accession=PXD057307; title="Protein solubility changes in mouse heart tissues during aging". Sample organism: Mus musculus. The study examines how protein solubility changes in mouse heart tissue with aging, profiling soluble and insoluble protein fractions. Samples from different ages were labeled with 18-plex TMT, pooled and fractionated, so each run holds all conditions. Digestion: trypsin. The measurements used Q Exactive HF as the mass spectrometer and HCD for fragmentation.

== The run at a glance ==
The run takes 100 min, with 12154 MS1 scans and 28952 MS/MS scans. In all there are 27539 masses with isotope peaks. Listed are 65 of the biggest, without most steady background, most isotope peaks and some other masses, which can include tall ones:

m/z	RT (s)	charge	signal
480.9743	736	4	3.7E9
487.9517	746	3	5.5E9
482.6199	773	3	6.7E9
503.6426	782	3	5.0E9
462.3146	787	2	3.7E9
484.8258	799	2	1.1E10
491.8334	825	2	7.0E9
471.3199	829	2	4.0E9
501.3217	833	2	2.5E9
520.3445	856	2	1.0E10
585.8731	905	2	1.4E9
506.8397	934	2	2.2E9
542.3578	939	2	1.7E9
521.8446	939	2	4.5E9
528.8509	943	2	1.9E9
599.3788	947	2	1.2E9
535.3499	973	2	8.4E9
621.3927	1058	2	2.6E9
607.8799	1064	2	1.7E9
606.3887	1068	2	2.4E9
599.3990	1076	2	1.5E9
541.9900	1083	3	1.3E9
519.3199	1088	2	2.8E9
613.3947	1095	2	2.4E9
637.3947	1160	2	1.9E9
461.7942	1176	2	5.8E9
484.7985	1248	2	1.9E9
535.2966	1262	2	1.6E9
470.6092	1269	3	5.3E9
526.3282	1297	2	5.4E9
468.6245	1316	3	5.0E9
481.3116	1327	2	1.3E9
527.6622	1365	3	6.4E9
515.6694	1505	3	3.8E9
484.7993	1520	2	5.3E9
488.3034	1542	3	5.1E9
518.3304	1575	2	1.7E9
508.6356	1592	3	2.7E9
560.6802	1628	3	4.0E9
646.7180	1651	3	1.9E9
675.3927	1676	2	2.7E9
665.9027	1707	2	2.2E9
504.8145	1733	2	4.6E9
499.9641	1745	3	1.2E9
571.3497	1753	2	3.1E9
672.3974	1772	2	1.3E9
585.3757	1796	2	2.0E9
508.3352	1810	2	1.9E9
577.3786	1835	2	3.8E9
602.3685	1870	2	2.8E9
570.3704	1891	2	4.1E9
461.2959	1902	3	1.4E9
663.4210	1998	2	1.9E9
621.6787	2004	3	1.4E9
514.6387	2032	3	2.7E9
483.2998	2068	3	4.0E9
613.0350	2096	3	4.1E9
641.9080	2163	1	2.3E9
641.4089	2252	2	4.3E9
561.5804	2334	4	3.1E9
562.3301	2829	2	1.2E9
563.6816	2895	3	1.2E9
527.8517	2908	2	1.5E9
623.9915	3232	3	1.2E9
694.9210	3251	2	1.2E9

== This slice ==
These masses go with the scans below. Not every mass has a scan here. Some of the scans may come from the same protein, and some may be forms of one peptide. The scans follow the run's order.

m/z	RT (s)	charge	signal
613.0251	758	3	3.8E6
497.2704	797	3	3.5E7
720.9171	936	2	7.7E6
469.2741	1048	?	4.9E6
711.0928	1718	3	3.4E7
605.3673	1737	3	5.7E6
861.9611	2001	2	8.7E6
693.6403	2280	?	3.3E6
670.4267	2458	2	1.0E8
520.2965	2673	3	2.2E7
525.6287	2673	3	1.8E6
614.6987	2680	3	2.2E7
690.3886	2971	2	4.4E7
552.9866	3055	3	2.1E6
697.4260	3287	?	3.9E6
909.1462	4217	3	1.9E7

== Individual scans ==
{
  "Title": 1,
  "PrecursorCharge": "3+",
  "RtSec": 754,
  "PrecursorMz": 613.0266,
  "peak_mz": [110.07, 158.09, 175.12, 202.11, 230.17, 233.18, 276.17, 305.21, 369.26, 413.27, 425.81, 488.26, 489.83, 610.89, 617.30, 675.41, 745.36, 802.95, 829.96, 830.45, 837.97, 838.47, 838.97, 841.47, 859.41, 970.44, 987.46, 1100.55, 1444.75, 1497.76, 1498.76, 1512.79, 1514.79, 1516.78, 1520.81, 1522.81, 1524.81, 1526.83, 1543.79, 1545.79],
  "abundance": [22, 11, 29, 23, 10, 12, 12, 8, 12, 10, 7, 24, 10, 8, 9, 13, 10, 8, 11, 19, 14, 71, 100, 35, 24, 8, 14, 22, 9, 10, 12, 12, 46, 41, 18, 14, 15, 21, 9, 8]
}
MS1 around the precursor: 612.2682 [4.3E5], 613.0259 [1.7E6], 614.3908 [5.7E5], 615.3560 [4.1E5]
Peptide candidates:
1. [+304.2071]-K[+304.2071]IQNQEQQGR - high, 99%
From: Titin (Ttn, A2ASS6)
Peak identities: 175.12: y1+ | 488.26: y4+ | 617.30: y5+ | 745.36: y6+ | 859.41: y7+ | 987.46: y8+ | 1100.55: y9+ | 369.26: b1++ | 425.81: b2++ | 489.83: b3++ | 610.89: b5++ | 675.41: b6++ | 158.09: y1-NH3+ | 970.44: y8-NH3+ | 305.21: cleaved tag

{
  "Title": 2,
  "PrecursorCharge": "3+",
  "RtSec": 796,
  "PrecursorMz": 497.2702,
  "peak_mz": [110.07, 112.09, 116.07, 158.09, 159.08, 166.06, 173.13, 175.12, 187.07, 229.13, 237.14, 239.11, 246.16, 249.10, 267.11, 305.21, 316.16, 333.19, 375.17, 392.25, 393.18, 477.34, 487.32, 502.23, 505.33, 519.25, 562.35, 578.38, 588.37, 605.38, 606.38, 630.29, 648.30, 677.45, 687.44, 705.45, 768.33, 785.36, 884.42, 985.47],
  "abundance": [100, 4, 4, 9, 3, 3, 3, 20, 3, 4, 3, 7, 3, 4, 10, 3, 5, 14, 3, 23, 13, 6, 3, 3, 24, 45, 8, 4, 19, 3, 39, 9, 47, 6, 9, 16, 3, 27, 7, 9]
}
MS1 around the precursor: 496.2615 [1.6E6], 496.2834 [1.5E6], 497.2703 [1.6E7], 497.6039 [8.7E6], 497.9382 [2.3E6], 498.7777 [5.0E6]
Peptide candidates:
1. [+304.2071]-SITVHEGESAR - high, 99%
From: Titin (Ttn, A2ASS6)
Peak identities: 175.12: y1+ | 246.16: y2+ | 333.19: y3+ | 519.25: y5+ | 648.30: y6+ | 785.36: y7+ | 393.18: y7++ | 884.42: y8+ | 985.47: y9+ | 392.25: b1+ | 505.33: b2+ | 606.38: b3+ | 705.45: b4+ | 158.09: y1-NH3+ | 229.13: y2-NH3+ | 316.16: y3-NH3+ | 502.23: y5-NH3+ | 630.29: y6-H2O+ | 768.33: y7-NH3+ | 487.32: b2-H2O+ | 588.37: b3-H2O+ | 687.44: b4-H2O+ | 477.34: a2+ | 578.38: a3+ | 677.45: a4+ | 159.08: internal-SA | 187.07: internal-EG | 237.14: internal-VH | 239.11: internal-HE-CO | 249.10: internal-HE-H2O | 267.11: internal-HE | 110.07: H immonium | 112.09: R-NH3 immonium | 305.21: cleaved tag

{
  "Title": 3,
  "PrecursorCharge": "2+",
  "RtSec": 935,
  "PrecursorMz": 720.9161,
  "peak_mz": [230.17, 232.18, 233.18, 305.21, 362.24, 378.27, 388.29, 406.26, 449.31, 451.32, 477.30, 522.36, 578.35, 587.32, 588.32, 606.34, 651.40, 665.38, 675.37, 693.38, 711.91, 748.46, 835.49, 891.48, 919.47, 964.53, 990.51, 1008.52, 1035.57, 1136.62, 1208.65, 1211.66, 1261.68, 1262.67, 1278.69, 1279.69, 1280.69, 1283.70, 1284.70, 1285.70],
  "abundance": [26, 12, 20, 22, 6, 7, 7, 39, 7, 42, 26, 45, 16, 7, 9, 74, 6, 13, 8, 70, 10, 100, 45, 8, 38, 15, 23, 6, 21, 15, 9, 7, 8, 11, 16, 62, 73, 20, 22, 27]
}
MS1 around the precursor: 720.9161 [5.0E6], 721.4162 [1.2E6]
Peptide candidates:
1. [+304.2071]-TAESPEAK[+304.2071] - high, 99%
From: Titin (Ttn, A2ASS6)
Peak identities: 451.32: y1+ | 522.36: y2+ | 651.40: y3+ | 748.46: y4+ | 835.49: y5+ | 964.53: y6+ | 1035.57: y7+ | 406.26: b1+ | 477.30: b2+ | 606.34: b3+ | 693.38: b4+ | 919.47: b6+ | 990.51: b7+ | 675.37: b4-H2O+ | 378.27: a1+ | 449.31: a2+ | 578.35: a3+ | 665.38: a4+ | 891.48: a6+ | 711.91: p-H2O++ | 305.21: cleaved tag

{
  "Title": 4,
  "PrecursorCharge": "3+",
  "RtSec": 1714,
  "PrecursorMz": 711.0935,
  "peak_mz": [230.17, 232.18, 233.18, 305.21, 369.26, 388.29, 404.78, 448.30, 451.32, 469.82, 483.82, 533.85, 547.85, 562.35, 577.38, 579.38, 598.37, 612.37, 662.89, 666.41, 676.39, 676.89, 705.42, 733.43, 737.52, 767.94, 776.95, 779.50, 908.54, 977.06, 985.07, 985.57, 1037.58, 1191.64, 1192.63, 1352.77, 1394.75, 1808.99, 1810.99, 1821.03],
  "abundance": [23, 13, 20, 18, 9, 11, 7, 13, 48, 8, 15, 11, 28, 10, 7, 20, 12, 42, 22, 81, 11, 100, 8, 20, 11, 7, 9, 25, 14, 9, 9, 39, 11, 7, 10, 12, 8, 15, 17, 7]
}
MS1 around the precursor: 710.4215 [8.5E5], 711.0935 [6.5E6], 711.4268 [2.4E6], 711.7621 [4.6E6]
Peptide candidates:
1. [+304.2071]-K[+304.2071]ASAQEEISQK[+304.2071] - high, 99%
From: Titin (Ttn, A2ASS6)
Peak identities: 451.32: y1+ | 579.38: y2+ | 666.41: y3+ | 779.50: y4+ | 908.54: y5+ | 1037.58: y6+ | 1394.75: y10+ | 737.52: b1+ | 369.26: b1++ | 404.78: b2++ | 448.30: b3++ | 483.82: b4++ | 547.85: b5++ | 612.37: b6++ | 1352.77: b7+ | 676.89: b7++ | 733.43: b8++ | 776.95: b9++ | 562.35: y2-NH3+ | 767.94: b9-H2O++ | 705.42: p-NH3+++ | 305.21: cleaved tag

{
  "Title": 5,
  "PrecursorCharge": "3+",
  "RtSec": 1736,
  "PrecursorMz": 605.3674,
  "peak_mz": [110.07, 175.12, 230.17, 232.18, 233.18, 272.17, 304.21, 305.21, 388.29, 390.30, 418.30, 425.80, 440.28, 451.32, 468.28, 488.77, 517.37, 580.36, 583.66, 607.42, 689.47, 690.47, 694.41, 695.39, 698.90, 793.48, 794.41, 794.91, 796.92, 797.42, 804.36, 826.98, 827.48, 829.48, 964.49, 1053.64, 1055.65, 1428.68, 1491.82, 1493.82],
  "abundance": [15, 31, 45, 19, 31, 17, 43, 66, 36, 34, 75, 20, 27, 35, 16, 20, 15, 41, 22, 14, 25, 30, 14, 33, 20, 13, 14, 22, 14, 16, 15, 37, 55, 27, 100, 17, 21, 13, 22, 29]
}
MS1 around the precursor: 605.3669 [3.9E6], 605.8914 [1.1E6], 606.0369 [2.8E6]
Peptide candidates:
1. [+304.2071]-IK[+304.2071]PGDDEK[+304.2071] - high, 99%
From: Titin (Ttn, A2ASS6)
Peak identities: 451.32: y1+ | 580.36: y2+ | 695.39: y3+ | 964.49: y6+ | 698.90: y7++ | 418.30: b1+ | 425.80: b2++ | 390.30: a1+ | 305.21: cleaved tag

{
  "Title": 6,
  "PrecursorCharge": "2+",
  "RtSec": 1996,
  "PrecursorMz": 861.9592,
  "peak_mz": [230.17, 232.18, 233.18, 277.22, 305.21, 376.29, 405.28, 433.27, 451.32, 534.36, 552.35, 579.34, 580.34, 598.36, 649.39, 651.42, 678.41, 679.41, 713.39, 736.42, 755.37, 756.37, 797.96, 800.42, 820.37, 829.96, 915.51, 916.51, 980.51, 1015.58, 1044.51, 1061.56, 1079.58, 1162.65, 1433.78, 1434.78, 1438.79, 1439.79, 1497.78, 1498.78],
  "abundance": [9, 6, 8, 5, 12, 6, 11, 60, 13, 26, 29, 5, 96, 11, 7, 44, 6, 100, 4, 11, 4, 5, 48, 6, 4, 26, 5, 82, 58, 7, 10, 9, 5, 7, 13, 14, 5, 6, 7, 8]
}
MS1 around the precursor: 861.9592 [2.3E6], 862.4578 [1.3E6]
Peptide candidates:
1. [+304.2071]-QFVPM[+15.9949]SDM[+15.9949]K[+304.2071] - high, 99%
From: Titin (Ttn, A2ASS6)
Peak identities: 451.32: y1+ | 598.36: y2+ | 713.39: y3+ | 800.42: y4+ | 1044.51: y6+ | 433.27: b1+ | 580.34: b2+ | 679.41: b3+ | 534.36: y2-CH4SO+ | 649.39: y3-CH4SO+ | 736.42: y4-CH4SO+ | 980.51: y6-CH4SO+ | 1079.58: y7-CH4SO+ | 1061.56: b7-CH4SO+ | 405.28: a1+ | 552.35: a2+ | 651.42: a3+ | 829.96: p-CH4SO++ | 305.21: cleaved tag

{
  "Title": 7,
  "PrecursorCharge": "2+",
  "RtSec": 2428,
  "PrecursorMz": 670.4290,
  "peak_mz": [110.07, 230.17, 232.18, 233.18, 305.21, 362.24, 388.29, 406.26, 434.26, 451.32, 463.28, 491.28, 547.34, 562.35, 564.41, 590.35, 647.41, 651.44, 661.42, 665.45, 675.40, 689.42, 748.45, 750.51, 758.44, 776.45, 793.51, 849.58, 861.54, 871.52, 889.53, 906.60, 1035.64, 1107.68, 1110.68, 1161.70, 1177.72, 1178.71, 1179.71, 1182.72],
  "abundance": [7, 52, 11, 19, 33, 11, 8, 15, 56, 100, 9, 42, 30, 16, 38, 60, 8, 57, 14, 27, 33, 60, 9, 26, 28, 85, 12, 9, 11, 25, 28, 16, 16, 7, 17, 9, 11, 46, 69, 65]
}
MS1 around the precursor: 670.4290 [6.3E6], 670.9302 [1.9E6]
Peptide candidates:
1. [+304.2071]-GEVVSIK[+304.2071] - high, 99%
From: Titin (Ttn, A2ASS6)
Peak identities: 451.32: y1+ | 564.41: y2+ | 651.44: y3+ | 750.51: y4+ | 849.58: y5+ | 362.24: b1+ | 491.28: b2+ | 590.35: b3+ | 689.42: b4+ | 776.45: b5+ | 889.53: b6+ | 758.44: b5-H2O+ | 871.52: b6-H2O+ | 463.28: a2+ | 562.35: a3+ | 748.45: a5+ | 861.54: a6+ | 661.42: p-H2O++ | 305.21: cleaved tag

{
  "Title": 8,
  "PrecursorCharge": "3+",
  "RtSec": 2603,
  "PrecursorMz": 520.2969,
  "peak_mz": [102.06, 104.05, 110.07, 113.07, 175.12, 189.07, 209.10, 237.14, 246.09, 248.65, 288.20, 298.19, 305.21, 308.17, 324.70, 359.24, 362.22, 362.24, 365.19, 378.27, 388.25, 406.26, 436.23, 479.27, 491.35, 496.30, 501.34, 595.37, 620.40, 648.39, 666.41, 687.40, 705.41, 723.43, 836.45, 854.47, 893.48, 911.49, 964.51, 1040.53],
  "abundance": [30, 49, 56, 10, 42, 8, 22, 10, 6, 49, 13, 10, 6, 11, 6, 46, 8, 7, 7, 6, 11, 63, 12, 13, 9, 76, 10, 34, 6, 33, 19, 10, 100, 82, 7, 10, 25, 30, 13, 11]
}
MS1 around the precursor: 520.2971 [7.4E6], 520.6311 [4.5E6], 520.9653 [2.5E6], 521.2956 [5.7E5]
Peptide candidates:
1. [+304.2071]-TLEGMGAVHALR - high, 99%
From: Titin (Ttn, A2ASS6)
Peak identities: 175.12: y1+ | 288.20: y2+ | 359.24: y3+ | 496.30: y4+ | 248.65: y4++ | 595.37: y5+ | 298.19: y5++ | 666.41: y6+ | 723.43: y7+ | 362.22: y7++ | 854.47: y8+ | 911.49: y9+ | 1040.53: y10+ | 406.26: b1+ | 648.39: b3+ | 705.41: b4+ | 836.45: b5+ | 893.48: b6+ | 964.51: b7+ | 479.27: y4-NH3+ | 501.34: b2-H2O+ | 687.40: b4-H2O+ | 378.27: a1+ | 491.35: a2+ | 620.40: a3+ | 189.07: internal-GM | 209.10: internal-HA | 237.14: internal-VH | 246.09: internal-GMG | 308.17: internal-AVH | 365.19: internal-GAVH | 102.06: E immonium | 104.05: M immonium | 110.07: H immonium | 305.21: cleaved tag

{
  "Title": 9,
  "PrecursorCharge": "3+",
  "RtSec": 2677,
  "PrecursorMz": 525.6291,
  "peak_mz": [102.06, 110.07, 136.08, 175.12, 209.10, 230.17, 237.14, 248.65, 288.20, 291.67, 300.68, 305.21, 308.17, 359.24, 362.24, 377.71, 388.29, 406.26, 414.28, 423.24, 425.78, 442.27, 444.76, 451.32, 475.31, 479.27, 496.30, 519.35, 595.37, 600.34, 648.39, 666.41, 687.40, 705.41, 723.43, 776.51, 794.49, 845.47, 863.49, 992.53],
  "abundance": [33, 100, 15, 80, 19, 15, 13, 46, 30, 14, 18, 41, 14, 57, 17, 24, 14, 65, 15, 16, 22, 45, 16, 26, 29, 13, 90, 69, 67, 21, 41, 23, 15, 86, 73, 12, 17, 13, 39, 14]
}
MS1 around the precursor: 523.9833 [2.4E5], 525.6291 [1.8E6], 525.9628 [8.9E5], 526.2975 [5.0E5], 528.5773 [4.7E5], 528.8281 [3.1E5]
Relative to scan 8, the neutral mass is about 16.00 Da heavier. Recurring here: scan 8's y1+, y2+, y3+, y4+, y4++, y5+, y6+ and y7+.
Peptide candidates:
1. [+304.2071]-TLEGM[+15.9949]GAVHALR - high, 99%
From: Titin (Ttn, A2ASS6)
Peak identities: 175.12: y1+ | 288.20: y2+ | 359.24: y3+ | 496.30: y4+ | 248.65: y4++ | 595.37: y5+ | 666.41: y6+ | 723.43: y7+ | 406.26: b1+ | 519.35: b2+ | 648.39: b3+ | 705.41: b4+ | 479.27: y4-NH3+ | 863.49: y9-CH4SO+ | 992.53: y10-CH4SO+ | 687.40: b4-H2O+ | 845.47: b6-CH4SO+ | 209.10: internal-HA | 237.14: internal-VH | 308.17: internal-AVH | 102.06: E immonium | 110.07: H immonium | 305.21: cleaved tag

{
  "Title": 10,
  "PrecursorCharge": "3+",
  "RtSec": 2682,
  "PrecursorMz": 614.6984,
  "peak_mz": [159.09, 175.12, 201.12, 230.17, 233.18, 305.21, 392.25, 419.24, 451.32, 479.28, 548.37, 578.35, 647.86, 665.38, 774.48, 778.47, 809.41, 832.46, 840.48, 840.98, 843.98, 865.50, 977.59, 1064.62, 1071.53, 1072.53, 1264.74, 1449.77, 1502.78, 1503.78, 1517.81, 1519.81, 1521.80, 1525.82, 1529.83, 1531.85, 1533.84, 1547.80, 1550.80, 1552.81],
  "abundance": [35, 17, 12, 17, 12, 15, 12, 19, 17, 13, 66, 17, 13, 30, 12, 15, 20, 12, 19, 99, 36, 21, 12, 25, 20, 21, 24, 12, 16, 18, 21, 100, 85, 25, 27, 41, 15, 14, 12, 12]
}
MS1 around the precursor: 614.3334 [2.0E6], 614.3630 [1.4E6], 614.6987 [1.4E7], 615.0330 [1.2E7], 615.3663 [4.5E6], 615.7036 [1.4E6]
Peptide candidates:
1. [+304.2071]-SSVSLSWSRPK[+304.2071] - high, 99%
From: Titin (Ttn, A2ASS6)
Peak identities: 451.32: y1+ | 548.37: y2+ | 977.59: y5+ | 1064.62: y6+ | 1264.74: y8+ | 392.25: b1+ | 479.28: b2+ | 578.35: b3+ | 665.38: b4+ | 778.47: b5+ | 865.50: b6+ | 647.86: b9++ | 774.48: y4-NH3+ | 159.09: W immonium | 305.21: cleaved tag

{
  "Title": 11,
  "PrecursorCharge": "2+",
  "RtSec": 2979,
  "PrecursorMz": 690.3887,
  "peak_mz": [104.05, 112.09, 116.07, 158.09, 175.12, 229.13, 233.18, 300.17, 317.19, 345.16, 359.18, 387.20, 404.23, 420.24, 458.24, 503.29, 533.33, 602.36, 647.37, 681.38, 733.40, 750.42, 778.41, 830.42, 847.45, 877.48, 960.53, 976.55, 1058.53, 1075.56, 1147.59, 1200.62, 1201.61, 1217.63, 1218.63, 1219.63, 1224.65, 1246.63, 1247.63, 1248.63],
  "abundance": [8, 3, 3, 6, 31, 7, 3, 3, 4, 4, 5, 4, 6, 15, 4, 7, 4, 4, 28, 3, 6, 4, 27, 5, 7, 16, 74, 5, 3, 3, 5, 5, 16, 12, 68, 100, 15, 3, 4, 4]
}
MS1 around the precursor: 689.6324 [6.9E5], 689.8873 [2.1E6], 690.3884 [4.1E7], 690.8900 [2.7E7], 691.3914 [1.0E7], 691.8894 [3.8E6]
Peptide candidates:
1. [+304.2071]-DLNMVVSAAR - high, 99%
From: Titin (Ttn, A2ASS6)
Peak identities: 175.12: y1+ | 317.19: y3+ | 404.23: y4+ | 503.29: y5+ | 602.36: y6+ | 733.40: y7+ | 847.45: y8+ | 960.53: y9+ | 420.24: b1+ | 533.33: b2+ | 647.37: b3+ | 778.41: b4+ | 877.48: b5+ | 976.55: b6+ | 158.09: y1-NH3+ | 229.13: y2-NH3+ | 300.17: y3-NH3+ | 387.20: y4-NH3+ | 830.42: y8-NH3+ | 750.42: a4+ | 681.38: p-H2O++ | 345.16: internal-NMV | 359.18: internal-LNM | 458.24: internal-LNMV | 104.05: M immonium | 112.09: R-NH3 immonium

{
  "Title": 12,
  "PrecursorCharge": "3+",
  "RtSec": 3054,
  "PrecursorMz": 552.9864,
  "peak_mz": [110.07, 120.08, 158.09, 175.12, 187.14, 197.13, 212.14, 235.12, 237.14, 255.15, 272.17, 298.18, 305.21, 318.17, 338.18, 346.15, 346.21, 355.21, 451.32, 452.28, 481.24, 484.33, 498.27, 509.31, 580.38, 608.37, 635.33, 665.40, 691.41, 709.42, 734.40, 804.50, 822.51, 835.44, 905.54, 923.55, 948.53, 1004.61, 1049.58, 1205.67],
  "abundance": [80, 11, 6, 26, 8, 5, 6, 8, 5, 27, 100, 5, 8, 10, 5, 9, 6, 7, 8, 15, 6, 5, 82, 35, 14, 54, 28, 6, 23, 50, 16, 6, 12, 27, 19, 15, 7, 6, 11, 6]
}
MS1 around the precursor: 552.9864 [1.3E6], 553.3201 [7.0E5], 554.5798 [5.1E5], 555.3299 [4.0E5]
Peptide candidates:
1. [+304.2071]-FGVTITVHPEPR - high, 99%
From: Titin (Ttn, A2ASS6)
Peak identities: 175.12: y1+ | 272.17: y2+ | 498.27: y4+ | 635.33: y5+ | 318.17: y5++ | 734.40: y6+ | 835.44: y7+ | 948.53: y8+ | 1049.58: y9+ | 1205.67: y11+ | 452.28: b1+ | 509.31: b2+ | 608.37: b3+ | 709.42: b4+ | 822.51: b5+ | 923.55: b6+ | 158.09: y1-NH3+ | 255.15: y2-NH3+ | 481.24: y4-NH3+ | 691.41: b4-H2O+ | 804.50: b5-H2O+ | 905.54: b6-H2O+ | 1004.61: b7-H2O+ | 580.38: a3+ | 235.12: internal-HP | 237.14: internal-VH | 338.18: internal-TVH | 110.07: H immonium | 120.08: F immonium | 305.21: cleaved tag

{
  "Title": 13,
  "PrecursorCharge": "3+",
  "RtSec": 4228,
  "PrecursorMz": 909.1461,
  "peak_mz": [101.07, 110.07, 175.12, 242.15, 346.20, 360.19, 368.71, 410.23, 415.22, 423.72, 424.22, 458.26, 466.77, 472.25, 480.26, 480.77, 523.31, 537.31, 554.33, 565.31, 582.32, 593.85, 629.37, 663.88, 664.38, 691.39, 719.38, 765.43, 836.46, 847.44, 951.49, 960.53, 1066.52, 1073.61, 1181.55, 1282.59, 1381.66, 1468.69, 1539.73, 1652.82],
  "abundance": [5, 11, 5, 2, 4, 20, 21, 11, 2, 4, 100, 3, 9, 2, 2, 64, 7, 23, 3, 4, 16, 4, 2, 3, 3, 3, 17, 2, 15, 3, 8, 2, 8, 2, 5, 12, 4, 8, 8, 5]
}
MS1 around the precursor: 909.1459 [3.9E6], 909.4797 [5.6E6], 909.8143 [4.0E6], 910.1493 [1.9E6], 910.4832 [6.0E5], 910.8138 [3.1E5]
Peptide candidates:
1. [+304.2071]-GGYHQLIIASVTDDDATVYQVR - high, 99%
From: Titin (Ttn, A2ASS6)
Peak identities: 175.12: y1+ | 565.31: y4+ | 664.38: y5+ | 765.43: y6+ | 836.46: y7+ | 951.49: y8+ | 1066.52: y9+ | 1181.55: y10+ | 1282.59: y11+ | 1381.66: y12+ | 1468.69: y13+ | 1539.73: y14+ | 1652.82: y15+ | 582.32: b3+ | 719.38: b4+ | 360.19: b4++ | 847.44: b5+ | 424.22: b5++ | 960.53: b6+ | 480.77: b6++ | 1073.61: b7+ | 537.31: b7++ | 593.85: b8++ | 629.37: b9++ | 410.23: y7-NH3++ | 415.22: b5-H2O++ | 472.25: b6-NH3++ | 663.88: b10-H2O++ | 554.33: a3+ | 691.39: a4+ | 242.15: internal-QL | 101.07: Q immonium | 110.07: H immonium

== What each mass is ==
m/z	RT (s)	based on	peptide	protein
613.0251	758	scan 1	[+304.2071]-K[+304.2071]IQNQEQQGR	Ttn
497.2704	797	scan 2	[+304.2071]-SITVHEGESAR	Ttn
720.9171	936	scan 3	[+304.2071]-TAESPEAK[+304.2071]	Ttn
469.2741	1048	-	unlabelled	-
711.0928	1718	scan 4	[+304.2071]-K[+304.2071]ASAQEEISQK[+304.2071]	Ttn
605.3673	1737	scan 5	[+304.2071]-IK[+304.2071]PGDDEK[+304.2071]	Ttn
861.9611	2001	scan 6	[+304.2071]-QFVPM[+15.9949]SDM[+15.9949]K[+304.2071]	Ttn
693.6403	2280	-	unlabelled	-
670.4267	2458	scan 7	[+304.2071]-GEVVSIK[+304.2071]	Ttn
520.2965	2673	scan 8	[+304.2071]-TLEGMGAVHALR	Ttn
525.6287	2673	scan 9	[+304.2071]-TLEGM[+15.9949]GAVHALR	Ttn
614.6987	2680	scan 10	[+304.2071]-SSVSLSWSRPK[+304.2071]	Ttn
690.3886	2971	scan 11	[+304.2071]-DLNMVVSAAR	Ttn
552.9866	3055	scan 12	[+304.2071]-FGVTITVHPEPR	Ttn
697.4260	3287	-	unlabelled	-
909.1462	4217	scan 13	[+304.2071]-GGYHQLIIASVTDDDATVYQVR	Ttn

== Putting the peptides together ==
- Scans 1, 2, 3, 4, 5, 6, 7, 8, 9, 10, 11, 12 and 13: 12 peptides of Titin (Ttn, A2ASS6). These scans cover residues 32133-32143, 32771-32792, 32819-32837, 33322-33331, 33497-33508, 33518-33525, 33781-33789, 34358-34368, 34620-34627, 34754-34764 and 35157-35166 of its 35213 residues.